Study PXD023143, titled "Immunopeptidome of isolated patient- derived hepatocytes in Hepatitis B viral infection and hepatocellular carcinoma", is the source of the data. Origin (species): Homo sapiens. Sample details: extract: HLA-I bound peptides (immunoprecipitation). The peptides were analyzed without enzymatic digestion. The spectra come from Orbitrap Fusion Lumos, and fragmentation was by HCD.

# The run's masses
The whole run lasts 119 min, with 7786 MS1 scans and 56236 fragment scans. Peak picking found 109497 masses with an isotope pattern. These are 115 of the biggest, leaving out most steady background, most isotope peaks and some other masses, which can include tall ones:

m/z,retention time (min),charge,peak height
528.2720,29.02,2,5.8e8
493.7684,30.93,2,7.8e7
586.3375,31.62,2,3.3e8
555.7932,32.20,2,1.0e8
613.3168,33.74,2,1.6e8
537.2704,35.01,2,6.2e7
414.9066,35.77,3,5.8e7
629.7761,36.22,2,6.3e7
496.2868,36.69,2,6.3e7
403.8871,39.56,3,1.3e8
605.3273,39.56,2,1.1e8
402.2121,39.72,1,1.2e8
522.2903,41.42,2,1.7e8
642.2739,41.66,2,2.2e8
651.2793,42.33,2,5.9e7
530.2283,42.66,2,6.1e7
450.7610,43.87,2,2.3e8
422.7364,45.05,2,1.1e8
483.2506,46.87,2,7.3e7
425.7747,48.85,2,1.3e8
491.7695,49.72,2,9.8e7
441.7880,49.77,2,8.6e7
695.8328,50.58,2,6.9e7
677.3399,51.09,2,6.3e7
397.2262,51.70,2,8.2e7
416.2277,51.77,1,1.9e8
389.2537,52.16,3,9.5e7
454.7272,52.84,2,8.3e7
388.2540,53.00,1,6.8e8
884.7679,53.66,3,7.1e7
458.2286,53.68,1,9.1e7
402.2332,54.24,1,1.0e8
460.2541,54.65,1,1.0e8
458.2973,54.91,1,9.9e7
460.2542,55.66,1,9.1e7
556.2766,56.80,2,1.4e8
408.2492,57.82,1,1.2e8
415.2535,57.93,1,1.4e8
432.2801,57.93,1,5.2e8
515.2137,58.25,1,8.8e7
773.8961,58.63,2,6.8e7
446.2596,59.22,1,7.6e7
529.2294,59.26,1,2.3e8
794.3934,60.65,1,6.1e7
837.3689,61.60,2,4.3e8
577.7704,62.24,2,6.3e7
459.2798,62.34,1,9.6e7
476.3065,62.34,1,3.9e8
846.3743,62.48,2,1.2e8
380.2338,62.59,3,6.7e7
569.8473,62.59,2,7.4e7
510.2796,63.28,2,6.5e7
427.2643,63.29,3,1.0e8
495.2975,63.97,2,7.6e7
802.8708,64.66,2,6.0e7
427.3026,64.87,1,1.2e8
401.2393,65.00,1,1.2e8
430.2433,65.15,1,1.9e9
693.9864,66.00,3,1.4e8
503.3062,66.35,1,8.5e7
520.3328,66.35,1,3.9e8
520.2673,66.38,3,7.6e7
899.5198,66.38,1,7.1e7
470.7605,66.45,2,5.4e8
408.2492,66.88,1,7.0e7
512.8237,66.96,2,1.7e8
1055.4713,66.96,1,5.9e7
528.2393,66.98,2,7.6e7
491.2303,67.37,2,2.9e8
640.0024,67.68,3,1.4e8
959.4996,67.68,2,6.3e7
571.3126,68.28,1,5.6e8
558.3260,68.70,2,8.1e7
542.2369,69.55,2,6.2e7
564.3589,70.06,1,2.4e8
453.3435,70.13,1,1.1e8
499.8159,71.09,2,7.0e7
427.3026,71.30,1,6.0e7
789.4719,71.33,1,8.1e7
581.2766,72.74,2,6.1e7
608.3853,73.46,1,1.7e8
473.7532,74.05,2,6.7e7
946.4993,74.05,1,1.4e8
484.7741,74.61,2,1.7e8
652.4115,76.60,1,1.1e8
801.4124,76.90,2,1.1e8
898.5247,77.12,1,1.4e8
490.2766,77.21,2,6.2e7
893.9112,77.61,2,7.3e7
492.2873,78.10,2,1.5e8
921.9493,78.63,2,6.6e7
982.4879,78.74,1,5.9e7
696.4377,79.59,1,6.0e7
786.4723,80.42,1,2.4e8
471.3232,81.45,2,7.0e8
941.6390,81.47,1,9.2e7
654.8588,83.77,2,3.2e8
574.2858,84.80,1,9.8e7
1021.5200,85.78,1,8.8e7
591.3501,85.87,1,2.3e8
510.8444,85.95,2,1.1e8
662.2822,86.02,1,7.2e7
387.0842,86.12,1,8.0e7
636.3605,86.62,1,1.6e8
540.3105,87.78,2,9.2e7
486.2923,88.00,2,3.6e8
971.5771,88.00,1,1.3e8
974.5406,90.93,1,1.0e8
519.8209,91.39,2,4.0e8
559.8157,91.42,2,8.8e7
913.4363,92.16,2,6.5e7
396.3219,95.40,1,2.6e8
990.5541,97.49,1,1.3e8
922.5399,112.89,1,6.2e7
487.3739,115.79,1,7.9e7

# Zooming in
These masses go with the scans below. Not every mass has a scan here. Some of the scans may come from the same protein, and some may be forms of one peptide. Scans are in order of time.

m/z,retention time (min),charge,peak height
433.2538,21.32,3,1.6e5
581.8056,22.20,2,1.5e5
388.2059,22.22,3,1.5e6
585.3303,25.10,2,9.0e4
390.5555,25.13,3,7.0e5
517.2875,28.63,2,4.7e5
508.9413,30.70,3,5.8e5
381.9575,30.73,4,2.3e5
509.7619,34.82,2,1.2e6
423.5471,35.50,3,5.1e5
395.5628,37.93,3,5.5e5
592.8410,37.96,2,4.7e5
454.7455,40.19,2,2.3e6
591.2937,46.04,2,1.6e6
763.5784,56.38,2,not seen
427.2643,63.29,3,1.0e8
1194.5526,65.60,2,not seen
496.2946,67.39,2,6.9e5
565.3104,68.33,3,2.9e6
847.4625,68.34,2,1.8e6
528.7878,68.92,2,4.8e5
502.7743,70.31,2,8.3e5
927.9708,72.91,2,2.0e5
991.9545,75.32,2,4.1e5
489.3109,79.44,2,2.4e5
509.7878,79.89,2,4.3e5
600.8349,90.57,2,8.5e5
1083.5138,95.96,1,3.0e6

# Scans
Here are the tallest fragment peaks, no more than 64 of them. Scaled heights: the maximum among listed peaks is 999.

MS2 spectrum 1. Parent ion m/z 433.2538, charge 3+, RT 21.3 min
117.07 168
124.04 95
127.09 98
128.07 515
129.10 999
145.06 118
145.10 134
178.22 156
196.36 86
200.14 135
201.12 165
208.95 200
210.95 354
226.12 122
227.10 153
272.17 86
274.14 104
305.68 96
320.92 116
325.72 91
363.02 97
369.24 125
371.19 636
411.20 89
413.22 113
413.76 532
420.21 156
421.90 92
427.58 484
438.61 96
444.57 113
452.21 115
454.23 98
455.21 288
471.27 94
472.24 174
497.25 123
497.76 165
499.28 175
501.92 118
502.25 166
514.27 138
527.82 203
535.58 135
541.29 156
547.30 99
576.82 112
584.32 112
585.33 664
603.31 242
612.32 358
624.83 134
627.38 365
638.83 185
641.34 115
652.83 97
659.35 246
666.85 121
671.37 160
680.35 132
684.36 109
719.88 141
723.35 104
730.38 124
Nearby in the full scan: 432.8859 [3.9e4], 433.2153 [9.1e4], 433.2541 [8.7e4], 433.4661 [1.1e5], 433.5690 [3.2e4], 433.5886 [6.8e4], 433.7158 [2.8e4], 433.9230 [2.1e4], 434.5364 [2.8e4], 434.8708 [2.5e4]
Assigned peaks:
- 274.14: y3
- 371.19: y4
- 499.28: y5
- 627.38: y6
- 413.76: y8++
- 471.27: y9++
- 527.82: y10++
- 585.33: y11++
- 472.24: b4
- 671.37: b6
- 369.24: y7-H2O++
- 226.12: b2-H2O
- 227.10: b2-NH3
- 454.23: b4-H2O
- 455.21: b4-NH3
- 427.58: precursor-NH3+++
Interpretation: KDLDAKKKPPSA (secure)

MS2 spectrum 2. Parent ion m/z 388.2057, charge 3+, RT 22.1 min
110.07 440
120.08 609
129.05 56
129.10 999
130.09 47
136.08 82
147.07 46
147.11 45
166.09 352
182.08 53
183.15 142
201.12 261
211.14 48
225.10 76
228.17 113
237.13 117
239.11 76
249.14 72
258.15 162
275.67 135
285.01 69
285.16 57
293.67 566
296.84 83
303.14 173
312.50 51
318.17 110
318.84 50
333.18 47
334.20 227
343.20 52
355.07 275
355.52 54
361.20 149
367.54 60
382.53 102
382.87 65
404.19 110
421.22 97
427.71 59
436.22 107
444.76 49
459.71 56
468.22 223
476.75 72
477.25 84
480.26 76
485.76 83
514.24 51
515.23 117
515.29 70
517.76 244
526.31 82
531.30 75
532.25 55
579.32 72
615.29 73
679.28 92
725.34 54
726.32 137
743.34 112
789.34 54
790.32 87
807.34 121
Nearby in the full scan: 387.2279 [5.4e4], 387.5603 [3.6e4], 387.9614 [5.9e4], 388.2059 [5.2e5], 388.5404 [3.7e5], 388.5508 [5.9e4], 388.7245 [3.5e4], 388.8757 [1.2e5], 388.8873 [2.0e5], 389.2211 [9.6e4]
Assigned peaks:
- 166.09: y1
- 303.14: y2
- 404.19: y3
- 532.25: y4
- 679.28: y5
- 807.34: y6
- 468.22: y7++
- 517.76: y8++
- 228.17: b2
- 514.24: y4-H2O
- 515.23: y4-NH3
- 615.29: y5-CH4SO
- 743.34: y6-CH4SO
- 789.34: y6-H2O
- 790.32: y6-NH3
- 436.22: y7-CH4SO++
- 459.71: y7-NH3++
- 485.76: y8-CH4SO++
- 211.14: b2-NH3
- 382.53: precursor-NH3+++
- 110.07: immonium H
- 120.08: immonium F
Interpretation: KVKQM(ox)QTHF (secure)

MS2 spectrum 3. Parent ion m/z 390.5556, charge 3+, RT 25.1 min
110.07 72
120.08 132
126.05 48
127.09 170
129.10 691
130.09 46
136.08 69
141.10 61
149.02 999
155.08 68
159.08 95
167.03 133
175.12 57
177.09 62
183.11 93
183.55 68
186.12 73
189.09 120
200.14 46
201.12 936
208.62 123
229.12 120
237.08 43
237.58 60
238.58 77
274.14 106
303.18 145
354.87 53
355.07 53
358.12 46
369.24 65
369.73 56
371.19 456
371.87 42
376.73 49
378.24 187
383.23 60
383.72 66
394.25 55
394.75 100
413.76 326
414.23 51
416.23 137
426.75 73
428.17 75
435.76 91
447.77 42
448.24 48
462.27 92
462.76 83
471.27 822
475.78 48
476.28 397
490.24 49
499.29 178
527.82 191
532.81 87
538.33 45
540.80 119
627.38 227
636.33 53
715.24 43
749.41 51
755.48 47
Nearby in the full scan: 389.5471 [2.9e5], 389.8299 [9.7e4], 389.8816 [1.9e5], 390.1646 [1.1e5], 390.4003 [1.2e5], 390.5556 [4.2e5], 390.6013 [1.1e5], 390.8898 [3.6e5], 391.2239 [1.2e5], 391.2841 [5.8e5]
Compared with scan 1, this peptide measures about 128.09 Da lighter. Recurring here: scan 1's y3, y4, y5, y6, y8++, y9++ and y10++.
Assigned peaks:
- 177.09: y2
- 274.14: y3
- 371.19: y4
- 499.29: y5
- 627.38: y6
- 755.48: y7
- 378.24: y7++
- 413.76: y8++
- 471.27: y9++
- 527.82: y10++
- 229.12: b2
- 540.80: b10++
- 159.08: y2-H2O
- 369.24: y7-H2O++
- 369.73: y7-NH3++
- 462.27: y9-H2O++
- 462.76: y9-NH3++
- 201.12: a2
- 200.14: internal AK
Interpretation: DLDAKKKPPSA (secure)

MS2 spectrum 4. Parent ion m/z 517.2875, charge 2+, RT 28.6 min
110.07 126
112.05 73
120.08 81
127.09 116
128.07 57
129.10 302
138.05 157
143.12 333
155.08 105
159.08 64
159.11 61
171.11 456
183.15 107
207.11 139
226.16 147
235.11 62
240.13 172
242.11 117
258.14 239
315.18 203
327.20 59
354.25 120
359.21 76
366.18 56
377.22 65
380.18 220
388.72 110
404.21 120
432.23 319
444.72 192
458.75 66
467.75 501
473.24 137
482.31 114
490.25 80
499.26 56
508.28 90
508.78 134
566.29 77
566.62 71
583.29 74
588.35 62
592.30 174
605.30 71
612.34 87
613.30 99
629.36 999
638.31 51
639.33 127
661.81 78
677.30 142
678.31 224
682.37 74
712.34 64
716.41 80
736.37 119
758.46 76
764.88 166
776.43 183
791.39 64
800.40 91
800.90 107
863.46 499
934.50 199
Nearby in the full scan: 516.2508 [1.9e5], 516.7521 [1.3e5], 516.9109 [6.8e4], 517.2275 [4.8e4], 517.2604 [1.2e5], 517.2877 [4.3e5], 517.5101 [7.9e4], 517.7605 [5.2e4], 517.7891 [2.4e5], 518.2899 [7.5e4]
Assigned peaks:
- 404.21: y3
- 629.36: y5
- 315.18: y5++
- 776.43: y6
- 388.72: y6++
- 863.46: y7
- 432.23: y7++
- 934.50: y8
- 467.75: y8++
- 171.11: b2
- 258.14: b3
- 758.46: b7
- 612.34: y5-NH3
- 458.75: y8-H2O++
- 240.13: b3-H2O
- 143.12: a2
- 508.28: precursor-H2O++
- 159.08: internal AS
- 207.11: internal SF-CO
- 226.16: internal PK
- 235.11: internal SF
- 354.25: internal PKK
- 482.31: internal PKKQ
- 120.08: immonium F
Interpretation: VASFPKKQE (secure)

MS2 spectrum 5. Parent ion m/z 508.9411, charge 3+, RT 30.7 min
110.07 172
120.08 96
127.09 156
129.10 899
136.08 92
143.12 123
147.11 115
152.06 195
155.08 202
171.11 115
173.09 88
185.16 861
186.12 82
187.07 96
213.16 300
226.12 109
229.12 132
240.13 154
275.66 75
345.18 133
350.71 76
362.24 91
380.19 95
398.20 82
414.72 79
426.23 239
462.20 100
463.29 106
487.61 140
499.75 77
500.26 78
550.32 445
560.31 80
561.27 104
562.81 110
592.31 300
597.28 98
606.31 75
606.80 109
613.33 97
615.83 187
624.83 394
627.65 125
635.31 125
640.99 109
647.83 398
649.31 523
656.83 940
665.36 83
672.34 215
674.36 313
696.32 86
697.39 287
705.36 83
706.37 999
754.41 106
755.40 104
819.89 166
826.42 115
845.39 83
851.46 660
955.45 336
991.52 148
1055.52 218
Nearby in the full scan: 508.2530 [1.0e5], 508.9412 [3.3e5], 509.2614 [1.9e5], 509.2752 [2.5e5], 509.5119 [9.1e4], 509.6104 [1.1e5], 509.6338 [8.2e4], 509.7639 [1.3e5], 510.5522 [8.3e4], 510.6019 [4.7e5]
Assigned peaks:
- 147.11: y1
- 362.24: y3
- 463.29: y4
- 550.32: y5
- 275.66: y5++
- 697.39: y6
- 754.41: y7
- 851.46: y8
- 426.23: y8++
- 499.75: y9++
- 1055.52: y10
- 592.31: y11++
- 656.83: y12++
- 706.37: y13++
- 213.16: b2
- 414.72: b8++
- 129.10: y1-H2O
- 991.52: y10-CH4SO
- 560.31: y11-CH4SO++
- 624.83: y12-CH4SO++
- 647.83: y12-H2O++
- 674.36: y13-CH4SO++
- 185.16: a2
- 487.61: precursor-CH4SO+++
- 127.09: internal PG-CO
- 155.08: internal PG
- 186.12: internal KG
- 229.12: internal VE
- 462.20: internal EKGM(ox)
- 120.08: immonium F
Interpretation: IVEKGM(ox)PGFSTSKK (secure)

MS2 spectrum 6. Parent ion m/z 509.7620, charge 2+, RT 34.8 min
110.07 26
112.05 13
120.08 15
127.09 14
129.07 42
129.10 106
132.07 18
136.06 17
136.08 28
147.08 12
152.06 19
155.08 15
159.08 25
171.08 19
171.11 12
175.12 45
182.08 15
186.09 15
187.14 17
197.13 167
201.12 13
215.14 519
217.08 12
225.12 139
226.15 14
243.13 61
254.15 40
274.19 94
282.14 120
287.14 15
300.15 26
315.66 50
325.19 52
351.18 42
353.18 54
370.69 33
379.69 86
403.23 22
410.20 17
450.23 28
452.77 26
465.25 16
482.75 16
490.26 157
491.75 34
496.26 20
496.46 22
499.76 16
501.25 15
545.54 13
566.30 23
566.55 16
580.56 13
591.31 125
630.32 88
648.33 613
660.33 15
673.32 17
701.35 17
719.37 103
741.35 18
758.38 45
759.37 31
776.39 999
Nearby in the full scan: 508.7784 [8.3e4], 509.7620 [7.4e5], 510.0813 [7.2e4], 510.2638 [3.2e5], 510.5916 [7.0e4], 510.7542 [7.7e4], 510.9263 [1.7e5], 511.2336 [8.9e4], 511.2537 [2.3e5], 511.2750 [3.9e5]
Assigned peaks:
- 175.12: y1
- 274.19: y2
- 403.23: y3
- 490.26: y4
- 591.31: y5
- 648.33: y6
- 719.37: y7
- 776.39: y8
- 243.13: b2
- 300.15: b3
- 630.32: y6-H2O
- 315.66: y6-H2O++
- 701.35: y7-H2O
- 351.18: y7-H2O++
- 758.38: y8-H2O
- 759.37: y8-NH3
- 379.69: y8-H2O++
- 225.12: b2-H2O
- 282.14: b3-H2O
- 353.18: b4-H2O
- 410.20: b5-H2O
- 215.14: a2
- 501.25: precursor-NH3++
- 129.07: internal GA
- 159.08: internal GT
- 171.11: internal IG
- 186.09: internal GAG
- 217.08: internal SE
- 287.14: internal GAGT
Interpretation: EIGAGTSEVR (secure)

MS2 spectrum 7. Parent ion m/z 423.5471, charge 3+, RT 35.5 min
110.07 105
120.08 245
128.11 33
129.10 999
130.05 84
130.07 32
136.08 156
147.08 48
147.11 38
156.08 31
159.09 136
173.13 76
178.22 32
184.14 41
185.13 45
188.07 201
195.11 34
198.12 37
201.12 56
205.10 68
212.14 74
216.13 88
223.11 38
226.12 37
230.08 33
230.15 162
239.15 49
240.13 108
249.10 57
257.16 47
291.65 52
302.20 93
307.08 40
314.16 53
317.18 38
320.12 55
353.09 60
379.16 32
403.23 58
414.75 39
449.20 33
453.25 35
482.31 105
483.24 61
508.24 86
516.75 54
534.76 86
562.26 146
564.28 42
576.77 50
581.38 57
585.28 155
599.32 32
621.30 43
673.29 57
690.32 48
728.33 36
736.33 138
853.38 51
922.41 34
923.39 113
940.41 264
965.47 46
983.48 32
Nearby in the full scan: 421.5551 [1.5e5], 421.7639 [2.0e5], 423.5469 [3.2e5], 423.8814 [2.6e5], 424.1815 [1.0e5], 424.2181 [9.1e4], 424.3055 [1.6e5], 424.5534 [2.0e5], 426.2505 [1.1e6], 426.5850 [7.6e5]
Assigned peaks:
- 205.10: y1
- 320.12: y2
- 562.26: y4
- 690.32: y5
- 853.38: y6
- 940.41: y7
- 534.76: y8++
- 585.28: y9++
- 201.12: b2
- 673.29: y5-NH3
- 922.41: y7-H2O
- 923.39: y7-NH3
- 576.77: y9-NH3++
- 173.13: a2
- 317.18: internal TKS
- 379.16: internal SYQ
- 136.08: immonium Y
- 159.09: immonium W
Interpretation: VTKSYQKNDW (secure)

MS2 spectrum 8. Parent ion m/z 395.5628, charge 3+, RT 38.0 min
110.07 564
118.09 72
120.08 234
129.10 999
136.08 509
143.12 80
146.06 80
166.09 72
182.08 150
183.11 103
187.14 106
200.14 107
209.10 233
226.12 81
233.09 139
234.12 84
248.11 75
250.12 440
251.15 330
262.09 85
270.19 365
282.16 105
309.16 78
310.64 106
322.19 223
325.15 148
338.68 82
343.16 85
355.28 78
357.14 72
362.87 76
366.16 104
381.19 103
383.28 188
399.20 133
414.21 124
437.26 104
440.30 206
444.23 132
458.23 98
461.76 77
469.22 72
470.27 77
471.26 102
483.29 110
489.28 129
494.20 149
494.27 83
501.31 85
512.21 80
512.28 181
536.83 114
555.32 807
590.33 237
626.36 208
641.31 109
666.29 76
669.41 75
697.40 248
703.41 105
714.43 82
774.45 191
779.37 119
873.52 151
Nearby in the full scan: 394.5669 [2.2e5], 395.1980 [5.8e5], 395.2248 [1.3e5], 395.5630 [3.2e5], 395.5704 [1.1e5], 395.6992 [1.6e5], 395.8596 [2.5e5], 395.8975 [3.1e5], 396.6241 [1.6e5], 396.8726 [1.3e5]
Assigned peaks:
- 118.09: y1
- 270.19: b2
- 383.28: b3
- 440.30: b4
- 555.32: b5
- 626.36: b6
- 697.40: b7
- 470.27: b9++
- 343.16: y3-NH3
- 471.26: y4-NH3
- 461.76: b9-NH3++
- 355.28: a3
- 669.41: a7
Interpretation: RLIGDAAKNQV (secure)

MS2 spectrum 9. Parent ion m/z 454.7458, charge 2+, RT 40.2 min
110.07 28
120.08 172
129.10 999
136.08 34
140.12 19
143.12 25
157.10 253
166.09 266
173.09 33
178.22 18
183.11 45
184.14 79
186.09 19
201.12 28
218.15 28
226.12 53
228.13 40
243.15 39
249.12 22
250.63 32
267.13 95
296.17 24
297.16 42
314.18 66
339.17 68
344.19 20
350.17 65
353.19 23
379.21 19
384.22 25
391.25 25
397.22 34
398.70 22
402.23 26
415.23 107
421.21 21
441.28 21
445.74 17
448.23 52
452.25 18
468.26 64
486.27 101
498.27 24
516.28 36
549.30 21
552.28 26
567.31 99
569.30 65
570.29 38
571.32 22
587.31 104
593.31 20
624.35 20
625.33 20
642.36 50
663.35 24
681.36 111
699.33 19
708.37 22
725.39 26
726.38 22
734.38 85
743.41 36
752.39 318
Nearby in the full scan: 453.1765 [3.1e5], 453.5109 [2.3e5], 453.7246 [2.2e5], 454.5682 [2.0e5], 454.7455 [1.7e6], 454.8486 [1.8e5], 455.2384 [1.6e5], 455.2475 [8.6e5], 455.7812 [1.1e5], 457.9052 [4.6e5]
Assigned peaks:
- 166.09: y1
- 267.13: y2
- 567.31: y5
- 681.36: y6
- 752.39: y7
- 157.10: b2
- 228.13: b3
- 571.32: b6
- 642.36: b7
- 743.41: b8
- 249.12: y2-H2O
- 421.21: y4-H2O
- 549.30: y5-H2O
- 663.35: y6-H2O
- 734.38: y7-H2O
- 624.35: b7-H2O
- 625.33: b7-NH3
- 725.39: b8-H2O
- 726.38: b8-NH3
- 129.10: a2
- 445.74: precursor-H2O++
- 173.09: internal TA
- 186.09: internal AN
- 243.15: internal NK
- 314.18: internal ANK
- 344.19: internal NKT
- 402.23: internal KTAT
- 415.23: internal ANKT
- 120.08: immonium F
Interpretation: GVANKTATF (secure)

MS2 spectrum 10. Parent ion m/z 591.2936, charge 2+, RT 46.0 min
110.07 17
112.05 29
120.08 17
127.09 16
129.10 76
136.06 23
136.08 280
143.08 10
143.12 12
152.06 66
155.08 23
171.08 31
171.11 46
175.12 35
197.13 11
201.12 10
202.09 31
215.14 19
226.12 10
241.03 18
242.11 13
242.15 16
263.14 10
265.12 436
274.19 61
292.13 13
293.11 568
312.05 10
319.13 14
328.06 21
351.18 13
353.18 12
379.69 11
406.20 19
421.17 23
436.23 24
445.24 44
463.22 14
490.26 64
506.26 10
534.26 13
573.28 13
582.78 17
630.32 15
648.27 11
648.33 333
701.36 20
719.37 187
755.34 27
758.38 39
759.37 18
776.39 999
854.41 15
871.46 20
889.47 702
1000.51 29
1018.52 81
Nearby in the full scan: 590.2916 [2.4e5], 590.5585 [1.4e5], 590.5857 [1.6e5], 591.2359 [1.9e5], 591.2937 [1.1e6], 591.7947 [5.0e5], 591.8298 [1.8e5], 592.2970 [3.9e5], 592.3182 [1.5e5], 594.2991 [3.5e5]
Compared with scan 6, the neutral mass is about 163.06 Da heavier. Shared peaks include scan 6's y1, y2, y4, y6, y7 and y8. Moved by the same mass: scan 6's b2 to 406.20 (b3 here), b3 to 463.22 (b4 here).
Assigned peaks:
- 175.12: y1
- 274.19: y2
- 490.26: y4
- 648.33: y6
- 719.37: y7
- 776.39: y8
- 889.47: y9
- 445.24: y9++
- 1018.52: y10
- 293.11: b2
- 406.20: b3
- 463.22: b4
- 534.26: b5
- 630.32: y6-H2O
- 701.36: y7-H2O
- 351.18: y7-H2O++
- 758.38: y8-H2O
- 759.37: y8-NH3
- 379.69: y8-H2O++
- 871.46: y9-H2O
- 436.23: y9-H2O++
- 1000.51: y10-H2O
- 265.12: a2
- 506.26: a5
- 582.78: precursor-NH3++
- 143.12: internal IG-CO
- 171.11: internal IG
- 242.15: internal IGA
- 136.08: immonium Y
Interpretation: YEIGAGTSEVR (secure)

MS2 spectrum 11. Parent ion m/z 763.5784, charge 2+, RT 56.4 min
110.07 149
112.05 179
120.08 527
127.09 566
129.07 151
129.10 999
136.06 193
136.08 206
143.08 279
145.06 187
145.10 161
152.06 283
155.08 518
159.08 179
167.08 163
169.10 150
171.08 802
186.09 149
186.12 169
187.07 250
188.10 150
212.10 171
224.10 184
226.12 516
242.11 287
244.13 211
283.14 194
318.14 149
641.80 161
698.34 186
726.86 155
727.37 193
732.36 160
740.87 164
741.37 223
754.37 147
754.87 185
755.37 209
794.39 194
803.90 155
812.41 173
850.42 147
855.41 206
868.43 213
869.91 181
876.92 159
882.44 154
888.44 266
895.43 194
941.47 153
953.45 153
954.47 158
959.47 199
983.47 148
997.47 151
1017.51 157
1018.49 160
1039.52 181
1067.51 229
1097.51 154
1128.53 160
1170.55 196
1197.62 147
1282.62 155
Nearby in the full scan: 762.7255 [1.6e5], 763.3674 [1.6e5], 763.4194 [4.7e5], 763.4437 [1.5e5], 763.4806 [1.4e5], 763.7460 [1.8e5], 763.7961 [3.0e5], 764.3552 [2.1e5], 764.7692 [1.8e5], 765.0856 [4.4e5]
Assigned peaks: none made
Interpretation: no peptide assigned

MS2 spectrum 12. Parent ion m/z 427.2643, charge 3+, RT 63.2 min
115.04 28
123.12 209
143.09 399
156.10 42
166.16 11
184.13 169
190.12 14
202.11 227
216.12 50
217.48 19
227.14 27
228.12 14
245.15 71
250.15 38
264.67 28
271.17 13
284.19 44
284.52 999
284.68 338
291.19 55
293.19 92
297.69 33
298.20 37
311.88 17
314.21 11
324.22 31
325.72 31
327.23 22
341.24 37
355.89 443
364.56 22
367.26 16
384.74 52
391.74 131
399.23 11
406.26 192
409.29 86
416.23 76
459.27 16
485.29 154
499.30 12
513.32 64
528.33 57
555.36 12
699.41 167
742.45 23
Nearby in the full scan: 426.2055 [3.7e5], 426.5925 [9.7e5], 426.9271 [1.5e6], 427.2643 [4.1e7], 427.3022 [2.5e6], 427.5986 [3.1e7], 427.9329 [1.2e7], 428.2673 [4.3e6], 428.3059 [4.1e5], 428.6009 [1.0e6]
Assigned peaks: none made
Interpretation: not identified

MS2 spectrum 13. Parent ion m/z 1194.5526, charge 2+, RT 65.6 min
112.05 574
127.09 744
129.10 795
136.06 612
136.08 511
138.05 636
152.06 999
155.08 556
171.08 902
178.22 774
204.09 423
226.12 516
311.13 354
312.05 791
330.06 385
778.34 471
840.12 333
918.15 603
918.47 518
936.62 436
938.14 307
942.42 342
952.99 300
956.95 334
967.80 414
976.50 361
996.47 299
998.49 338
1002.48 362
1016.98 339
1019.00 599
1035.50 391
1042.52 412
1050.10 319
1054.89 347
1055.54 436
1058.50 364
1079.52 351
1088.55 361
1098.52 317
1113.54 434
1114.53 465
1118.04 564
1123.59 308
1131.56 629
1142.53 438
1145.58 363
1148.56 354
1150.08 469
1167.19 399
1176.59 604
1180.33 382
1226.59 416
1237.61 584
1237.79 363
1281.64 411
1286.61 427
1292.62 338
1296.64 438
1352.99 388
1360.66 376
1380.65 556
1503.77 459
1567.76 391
Assigned peaks: none made
Interpretation: unidentified

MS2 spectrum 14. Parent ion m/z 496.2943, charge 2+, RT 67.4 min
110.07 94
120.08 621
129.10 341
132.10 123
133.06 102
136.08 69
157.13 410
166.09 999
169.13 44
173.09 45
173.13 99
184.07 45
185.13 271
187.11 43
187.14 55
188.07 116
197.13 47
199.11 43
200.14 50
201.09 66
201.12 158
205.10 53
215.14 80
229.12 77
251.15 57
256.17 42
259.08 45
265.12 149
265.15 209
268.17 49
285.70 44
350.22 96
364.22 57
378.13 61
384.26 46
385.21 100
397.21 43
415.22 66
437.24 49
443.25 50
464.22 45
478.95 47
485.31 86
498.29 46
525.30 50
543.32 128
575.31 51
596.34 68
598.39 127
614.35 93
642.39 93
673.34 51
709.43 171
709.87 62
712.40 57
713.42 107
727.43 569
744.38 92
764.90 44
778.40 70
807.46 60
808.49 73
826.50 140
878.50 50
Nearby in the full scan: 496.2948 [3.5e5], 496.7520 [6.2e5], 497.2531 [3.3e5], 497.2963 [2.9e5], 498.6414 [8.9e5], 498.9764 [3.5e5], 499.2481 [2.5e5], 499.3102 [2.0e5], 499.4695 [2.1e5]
Assigned peaks:
- 166.09: y1
- 265.15: y2
- 807.46: y7
- 878.50: y8
- 185.13: b2
- 384.26: b4
- 485.31: b5
- 598.39: b6
- 727.43: b7
- 364.22: b7++
- 826.50: b8
- 709.43: b7-H2O
- 808.49: b8-H2O
- 157.13: a2
- 173.09: internal AT
- 187.14: internal TI-CO
- 197.13: internal TI-H2O
- 200.14: internal AK
- 201.12: internal EV-CO
- 215.14: internal TI
- 229.12: internal EV
- 415.22: internal ATIE
- 443.25: internal TIEV
- 120.08: immonium F
Interpretation: IAKATIEVF (secure)

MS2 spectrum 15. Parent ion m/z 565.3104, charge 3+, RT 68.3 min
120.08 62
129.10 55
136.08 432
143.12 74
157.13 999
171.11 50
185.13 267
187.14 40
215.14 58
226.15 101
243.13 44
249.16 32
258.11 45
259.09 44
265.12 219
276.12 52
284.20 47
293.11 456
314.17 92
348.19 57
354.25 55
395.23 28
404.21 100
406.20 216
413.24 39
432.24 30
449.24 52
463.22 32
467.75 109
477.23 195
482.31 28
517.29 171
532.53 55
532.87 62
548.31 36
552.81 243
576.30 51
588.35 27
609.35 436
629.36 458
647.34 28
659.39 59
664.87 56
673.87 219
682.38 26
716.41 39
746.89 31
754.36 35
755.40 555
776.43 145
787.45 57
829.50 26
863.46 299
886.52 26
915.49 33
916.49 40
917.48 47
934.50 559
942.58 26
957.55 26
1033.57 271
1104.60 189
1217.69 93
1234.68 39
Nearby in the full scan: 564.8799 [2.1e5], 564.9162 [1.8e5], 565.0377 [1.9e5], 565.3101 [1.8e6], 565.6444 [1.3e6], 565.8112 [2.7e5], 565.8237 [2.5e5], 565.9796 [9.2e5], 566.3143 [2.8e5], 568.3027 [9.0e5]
Relative to scan 4, the neutral mass is about 660.35 Da heavier. Shared peaks include that scan's y3, y5, y6, y7, y7++, y8 and y8++.
Assigned peaks:
- 276.12: y2
- 404.21: y3
- 629.36: y5
- 776.43: y6
- 863.46: y7
- 432.24: y7++
- 934.50: y8
- 467.75: y8++
- 1033.57: y9
- 517.29: y9++
- 1104.60: y10
- 552.81: y10++
- 1217.69: y11
- 609.35: y11++
- 673.87: y12++
- 755.40: y13++
- 185.13: b2
- 348.19: b3
- 477.23: b4
- 258.11: y2-H2O
- 259.09: y2-NH3
- 916.49: y8-H2O
- 917.48: y8-NH3
- 664.87: y12-H2O++
- 746.89: y13-NH3++
- 157.13: a2
- 449.24: a4
- 143.12: internal AV-CO
- 171.11: internal AV
- 215.14: internal EL-CO
- 226.15: internal PK
- 243.13: internal EL
- 265.12: internal YE-CO
- 284.20: internal LAV
- 293.11: internal YE
- 314.17: internal ELA
- 354.25: internal PKK
- 406.20: internal IYE
- 413.24: internal ELAV
- 482.31: internal PKKQ
- 120.08: immonium F
- 136.08: immonium Y
Interpretation: AIYELAVASFPKKQE (secure)

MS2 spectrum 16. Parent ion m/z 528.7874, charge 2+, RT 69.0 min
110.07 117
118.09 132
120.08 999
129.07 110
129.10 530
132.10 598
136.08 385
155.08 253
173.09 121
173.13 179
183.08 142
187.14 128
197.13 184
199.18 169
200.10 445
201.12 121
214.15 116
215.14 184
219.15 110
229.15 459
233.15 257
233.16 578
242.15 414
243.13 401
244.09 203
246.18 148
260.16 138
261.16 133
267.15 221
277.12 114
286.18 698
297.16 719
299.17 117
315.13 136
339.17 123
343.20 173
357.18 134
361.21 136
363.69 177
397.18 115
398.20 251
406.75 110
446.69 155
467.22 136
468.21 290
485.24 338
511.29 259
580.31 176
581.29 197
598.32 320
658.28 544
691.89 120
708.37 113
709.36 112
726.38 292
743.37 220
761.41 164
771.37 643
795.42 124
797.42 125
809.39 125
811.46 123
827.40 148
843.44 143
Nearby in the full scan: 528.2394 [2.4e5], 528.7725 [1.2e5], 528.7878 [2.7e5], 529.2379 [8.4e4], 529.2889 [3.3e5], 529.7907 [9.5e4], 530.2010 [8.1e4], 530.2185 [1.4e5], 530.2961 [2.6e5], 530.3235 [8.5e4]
Assigned peaks:
- 132.10: y1
- 260.16: y2
- 242.15: b2
- 485.24: b4
- 598.32: b5
- 726.38: b6
- 797.42: b7
- 243.13: y2-NH3
- 339.17: b3-NH3
- 467.22: b4-H2O
- 468.21: b4-NH3
- 580.31: b5-H2O
- 581.29: b5-NH3
- 708.37: b6-H2O
- 214.15: a2
- 357.18: internal LNE
Interpretation: QLNELQAQL (probable); NIQELQAQI (outside chance)
More than one sequence is compatible with the scan.

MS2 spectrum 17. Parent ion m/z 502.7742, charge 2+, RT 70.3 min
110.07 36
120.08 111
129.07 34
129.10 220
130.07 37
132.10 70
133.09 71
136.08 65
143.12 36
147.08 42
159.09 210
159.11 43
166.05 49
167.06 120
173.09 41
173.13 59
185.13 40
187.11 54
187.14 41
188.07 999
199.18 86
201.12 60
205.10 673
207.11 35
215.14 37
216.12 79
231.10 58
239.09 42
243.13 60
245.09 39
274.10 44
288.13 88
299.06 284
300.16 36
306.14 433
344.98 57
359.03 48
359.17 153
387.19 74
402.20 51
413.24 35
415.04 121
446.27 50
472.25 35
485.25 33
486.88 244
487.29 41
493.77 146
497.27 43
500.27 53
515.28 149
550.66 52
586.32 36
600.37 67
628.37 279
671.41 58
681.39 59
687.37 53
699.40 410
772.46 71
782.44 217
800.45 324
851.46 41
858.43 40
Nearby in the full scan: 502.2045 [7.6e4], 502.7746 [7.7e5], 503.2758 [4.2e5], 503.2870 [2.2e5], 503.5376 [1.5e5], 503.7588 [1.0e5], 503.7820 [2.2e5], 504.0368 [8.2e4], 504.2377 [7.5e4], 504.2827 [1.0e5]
Assigned peaks:
- 205.10: y1
- 306.14: y2
- 402.20: b4
- 515.28: b5
- 628.37: b6
- 699.40: b7
- 800.45: b8
- 288.13: y2-H2O
- 359.17: y3-H2O
- 472.25: y4-H2O
- 858.43: y8-H2O
- 497.27: b5-H2O
- 681.39: b7-H2O
- 782.44: b8-H2O
- 487.29: a5
- 600.37: a6
- 671.41: a7
- 772.46: a8
- 493.77: precursor-H2O++
- 173.09: internal AT
- 185.13: internal LA
- 215.14: internal EL-CO
- 243.13: internal EL
- 274.10: internal SGE
- 300.16: internal GEL
- 387.19: internal SGEL
- 413.24: internal GELL
- 159.09: immonium W
Interpretation: KSGELLATW (secure)

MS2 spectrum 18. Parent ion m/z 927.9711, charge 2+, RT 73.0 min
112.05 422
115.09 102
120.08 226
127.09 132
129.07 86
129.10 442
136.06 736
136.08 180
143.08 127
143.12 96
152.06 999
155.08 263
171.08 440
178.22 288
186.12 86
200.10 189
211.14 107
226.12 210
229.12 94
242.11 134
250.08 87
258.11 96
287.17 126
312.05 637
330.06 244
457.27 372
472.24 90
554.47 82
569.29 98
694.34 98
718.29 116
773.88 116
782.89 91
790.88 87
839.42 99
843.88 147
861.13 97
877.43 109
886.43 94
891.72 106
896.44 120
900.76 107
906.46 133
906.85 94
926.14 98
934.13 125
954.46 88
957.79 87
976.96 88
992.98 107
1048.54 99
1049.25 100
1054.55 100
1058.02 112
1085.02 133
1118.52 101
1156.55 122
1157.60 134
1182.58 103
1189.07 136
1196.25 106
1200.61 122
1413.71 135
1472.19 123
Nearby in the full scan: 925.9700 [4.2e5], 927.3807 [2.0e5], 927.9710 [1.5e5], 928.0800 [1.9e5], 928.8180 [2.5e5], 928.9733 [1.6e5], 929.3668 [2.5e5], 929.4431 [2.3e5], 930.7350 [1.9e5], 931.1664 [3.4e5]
Assigned peaks: none made
Interpretation: unidentified

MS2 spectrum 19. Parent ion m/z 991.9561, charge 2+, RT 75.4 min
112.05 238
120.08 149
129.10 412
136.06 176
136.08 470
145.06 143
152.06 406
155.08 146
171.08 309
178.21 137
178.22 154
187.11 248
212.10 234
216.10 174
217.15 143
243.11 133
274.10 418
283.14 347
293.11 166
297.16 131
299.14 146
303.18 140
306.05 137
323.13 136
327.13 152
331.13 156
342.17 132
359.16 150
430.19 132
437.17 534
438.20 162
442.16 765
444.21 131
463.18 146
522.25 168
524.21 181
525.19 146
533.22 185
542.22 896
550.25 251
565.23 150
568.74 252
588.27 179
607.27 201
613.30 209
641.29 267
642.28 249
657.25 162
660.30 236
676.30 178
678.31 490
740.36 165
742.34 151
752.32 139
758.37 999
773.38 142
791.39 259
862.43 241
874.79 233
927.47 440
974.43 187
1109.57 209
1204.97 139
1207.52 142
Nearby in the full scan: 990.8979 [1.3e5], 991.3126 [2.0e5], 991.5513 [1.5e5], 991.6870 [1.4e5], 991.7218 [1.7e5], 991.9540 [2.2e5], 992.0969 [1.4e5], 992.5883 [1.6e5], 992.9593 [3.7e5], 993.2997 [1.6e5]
Assigned peaks:
- 217.15: y2
- 758.37: y8
- 145.06: b2
- 274.10: b3
- 437.17: b4
- 550.25: b5
- 607.27: b6
- 678.31: b7
- 791.39: b8
- 862.43: b9
- 740.36: y8-H2O
- 660.30: b7-H2O
- 773.38: b8-H2O
- 1207.52: b12-H2O
- 522.25: a5
- 216.10: internal AGS
- 243.11: internal NAG
- 283.14: internal PNA
- 331.13: internal AGSD
- 359.16: internal GSDV
- 542.22: internal PNAGSD
- 136.08: immonium Y
Interpretation: SGEYIGALAM(ox)SEPNAGSDVV (secure)

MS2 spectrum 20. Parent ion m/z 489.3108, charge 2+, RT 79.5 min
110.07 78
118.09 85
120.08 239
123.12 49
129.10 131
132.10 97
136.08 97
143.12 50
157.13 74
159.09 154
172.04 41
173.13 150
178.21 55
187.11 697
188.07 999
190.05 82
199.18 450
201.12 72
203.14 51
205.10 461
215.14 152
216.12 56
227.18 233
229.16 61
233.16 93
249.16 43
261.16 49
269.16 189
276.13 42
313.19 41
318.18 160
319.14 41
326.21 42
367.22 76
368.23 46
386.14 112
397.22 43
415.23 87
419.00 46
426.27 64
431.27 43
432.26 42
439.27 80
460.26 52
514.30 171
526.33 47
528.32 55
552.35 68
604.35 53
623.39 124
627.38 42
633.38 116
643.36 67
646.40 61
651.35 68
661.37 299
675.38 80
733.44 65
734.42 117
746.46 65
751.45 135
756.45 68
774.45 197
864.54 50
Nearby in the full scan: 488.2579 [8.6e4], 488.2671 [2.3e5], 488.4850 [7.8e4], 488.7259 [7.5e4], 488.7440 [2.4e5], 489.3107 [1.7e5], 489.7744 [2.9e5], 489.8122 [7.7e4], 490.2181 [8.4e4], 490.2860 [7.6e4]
Assigned peaks:
- 132.10: y1
- 269.16: y2
- 368.23: y3
- 439.27: y4
- 552.35: y5
- 623.39: y6
- 751.45: y7
- 864.54: y8
- 227.18: b2
- 426.27: b4
- 734.42: y7-NH3
- 199.18: a2
- 313.19: internal LQA
- 110.07: immonium H
Interpretation: ILQALAVHL (secure)

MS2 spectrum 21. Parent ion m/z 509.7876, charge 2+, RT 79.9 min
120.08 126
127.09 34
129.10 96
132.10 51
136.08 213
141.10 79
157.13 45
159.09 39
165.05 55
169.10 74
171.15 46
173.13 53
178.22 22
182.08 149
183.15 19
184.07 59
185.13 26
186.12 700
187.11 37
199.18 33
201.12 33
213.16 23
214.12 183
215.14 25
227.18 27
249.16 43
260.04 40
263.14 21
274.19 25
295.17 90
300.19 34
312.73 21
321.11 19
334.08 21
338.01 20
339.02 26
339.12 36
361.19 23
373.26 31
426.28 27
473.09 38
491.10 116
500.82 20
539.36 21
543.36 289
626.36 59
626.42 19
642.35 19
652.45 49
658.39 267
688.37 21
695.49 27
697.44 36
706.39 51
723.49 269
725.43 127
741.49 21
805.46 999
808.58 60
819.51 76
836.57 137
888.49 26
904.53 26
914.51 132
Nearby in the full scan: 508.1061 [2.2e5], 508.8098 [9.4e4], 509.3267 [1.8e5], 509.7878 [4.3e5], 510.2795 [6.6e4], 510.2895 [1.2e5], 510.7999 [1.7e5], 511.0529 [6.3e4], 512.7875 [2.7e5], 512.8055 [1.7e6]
Assigned peaks:
- 274.19: y2
- 373.26: y3
- 543.36: y5
- 658.39: y6
- 805.46: y7
- 904.53: y8
- 214.12: b2
- 361.19: b3
- 186.12: a2
- 213.16: internal LV
- 120.08: immonium F
Interpretation: NVFDGLVRV (secure)
Likely co-fragmented peptide: VVARLLALY (2+), giving y1 182.08, y2 295.17, b4 426.28, b5 539.36, b6 652.45, b7 723.49, y7 819.51, b8 836.57

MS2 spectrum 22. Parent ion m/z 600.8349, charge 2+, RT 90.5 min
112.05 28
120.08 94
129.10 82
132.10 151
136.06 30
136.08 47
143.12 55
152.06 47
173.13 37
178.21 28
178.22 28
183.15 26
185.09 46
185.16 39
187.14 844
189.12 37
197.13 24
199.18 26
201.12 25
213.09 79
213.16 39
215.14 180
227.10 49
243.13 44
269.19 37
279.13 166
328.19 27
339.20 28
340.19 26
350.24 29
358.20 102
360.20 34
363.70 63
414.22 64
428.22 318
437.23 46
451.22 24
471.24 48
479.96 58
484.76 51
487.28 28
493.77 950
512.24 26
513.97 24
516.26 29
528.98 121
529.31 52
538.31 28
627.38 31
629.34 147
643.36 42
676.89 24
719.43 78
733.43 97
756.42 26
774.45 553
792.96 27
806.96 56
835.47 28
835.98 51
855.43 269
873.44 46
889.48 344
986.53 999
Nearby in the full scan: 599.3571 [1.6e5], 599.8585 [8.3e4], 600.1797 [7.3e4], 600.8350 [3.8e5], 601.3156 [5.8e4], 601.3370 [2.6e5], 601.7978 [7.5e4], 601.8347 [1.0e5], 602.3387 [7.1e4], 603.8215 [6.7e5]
Assigned peaks:
- 132.10: y1
- 358.20: y3
- 627.38: y5
- 774.45: y6
- 889.48: y7
- 986.53: y8
- 493.77: y8++
- 215.14: b2
- 243.13: y2-H2O
- 340.19: y3-H2O
- 484.76: y8-H2O++
- 197.13: b2-H2O
- 187.14: a2
- 185.09: internal PD-CO
- 213.09: internal PD
- 227.10: internal PE
- 516.26: internal PDFR
- 629.34: internal PDFRL
- 120.08: immonium F
Interpretation: TLPDFRLPEI (secure)

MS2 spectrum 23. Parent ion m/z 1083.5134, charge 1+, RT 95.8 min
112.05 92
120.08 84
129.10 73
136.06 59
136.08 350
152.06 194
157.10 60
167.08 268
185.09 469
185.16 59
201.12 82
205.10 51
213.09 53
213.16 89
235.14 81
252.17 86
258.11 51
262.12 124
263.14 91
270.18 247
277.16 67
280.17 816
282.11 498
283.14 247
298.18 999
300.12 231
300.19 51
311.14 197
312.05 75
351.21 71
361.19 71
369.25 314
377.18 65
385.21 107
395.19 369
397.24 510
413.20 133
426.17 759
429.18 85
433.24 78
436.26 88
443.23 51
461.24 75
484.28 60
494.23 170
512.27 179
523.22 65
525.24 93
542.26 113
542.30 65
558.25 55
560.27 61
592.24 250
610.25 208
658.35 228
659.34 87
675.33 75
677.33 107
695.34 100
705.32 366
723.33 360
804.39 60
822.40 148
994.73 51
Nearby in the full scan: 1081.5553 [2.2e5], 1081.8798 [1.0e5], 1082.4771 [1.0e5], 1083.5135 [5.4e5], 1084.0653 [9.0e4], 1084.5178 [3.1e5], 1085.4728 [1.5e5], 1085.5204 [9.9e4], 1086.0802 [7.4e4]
Assigned peaks:
- 205.10: y1
- 262.12: y2
- 361.19: y3
- 658.35: y6
- 311.14: b2
- 426.17: b3
- 523.22: b4
- 610.25: b5
- 723.33: b6
- 822.40: b7
- 592.24: b5-H2O
- 705.32: b6-H2O
- 804.39: b7-H2O
- 283.14: a2
- 695.34: a6
- 270.18: internal IVG
- 280.17: internal PSI-H2O
- 282.11: internal DPS-H2O
- 298.18: internal PSI
- 300.12: internal DPS
- 300.19: internal SIV
- 397.24: internal PSIV
- 413.20: internal DPSI
- 120.08: immonium F
- 136.08: immonium Y
Interpretation: YFDPSIVGW (secure)

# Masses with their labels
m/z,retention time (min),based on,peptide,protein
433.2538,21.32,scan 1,KDLDAKKKPPSA,STMP1
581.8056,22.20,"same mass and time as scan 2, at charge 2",KVKQM(ox)QTHF,UACA
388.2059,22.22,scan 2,KVKQM(ox)QTHF,UACA
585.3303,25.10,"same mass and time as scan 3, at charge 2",DLDAKKKPPSA,STMP1
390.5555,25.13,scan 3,DLDAKKKPPSA,STMP1
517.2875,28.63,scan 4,VASFPKKQE,COX7A2
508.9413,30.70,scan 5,IVEKGM(ox)PGFSTSKK,IVD
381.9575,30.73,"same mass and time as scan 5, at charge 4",IVEKGM(ox)PGFSTSKK,IVD
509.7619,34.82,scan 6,EIGAGTSEVR,IVD
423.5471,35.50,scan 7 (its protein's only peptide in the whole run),VTKSYQKNDW,CALD1 (rests on one peptide)
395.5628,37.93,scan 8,RLIGDAAKNQV,HSPA1A (or a close relative)
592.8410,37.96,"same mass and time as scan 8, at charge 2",RLIGDAAKNQV,HSPA1A (or a close relative)
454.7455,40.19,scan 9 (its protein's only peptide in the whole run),GVANKTATF,FLNB (rests on one peptide)
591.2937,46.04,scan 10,YEIGAGTSEVR,IVD
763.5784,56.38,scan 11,unlabelled,-
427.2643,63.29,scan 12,unlabelled,-
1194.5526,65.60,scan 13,unlabelled,-
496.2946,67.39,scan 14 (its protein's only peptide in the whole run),IAKATIEVF,MED12 (or a close relative) (rests on one peptide)
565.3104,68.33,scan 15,AIYELAVASFPKKQE,COX7A2
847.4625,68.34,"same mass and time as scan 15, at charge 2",AIYELAVASFPKKQE,COX7A2
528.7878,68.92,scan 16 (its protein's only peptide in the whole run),QLNELQAQL,NUMA1 (rests on one peptide)
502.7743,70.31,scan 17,KSGELLATW,SIK2
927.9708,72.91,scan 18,unlabelled,-
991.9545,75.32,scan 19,SGEYIGALAM(ox)SEPNAGSDVV,IVD
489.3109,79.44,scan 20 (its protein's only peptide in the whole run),ILQALAVHL,ADPRS (rests on one peptide)
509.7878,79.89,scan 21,NVFDGLVRV,APOB
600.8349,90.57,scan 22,TLPDFRLPEI,APOB
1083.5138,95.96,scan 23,YFDPSIVGW,APOB

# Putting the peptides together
- Scans 1 and 3: 2 peptides of Short transmembrane mitochondrial protein 1 (STMP1, E0CX11). These scans cover residues 36-47 of its 47 residues.
- Scans 4 and 15: 2 peptides of Cytochrome c oxidase subunit 7A2, mitochondrial (COX7A2, P14406). These scans cover residues 69-83 of its 83 residues.
- Scans 5, 6, 10 and 19: 4 peptides of Isovaleryl-CoA dehydrogenase, mitochondrial (IVD, P26440). These scans cover residues 158-177, 229-242 and 403-413 of its 426 residues.
- Scans 21, 22 and 23: 3 peptides of Apolipoprotein B-100 (APOB, P04114). These scans cover residues 2707-2716, 4170-4178 and 4388-4396 of its 4563 residues.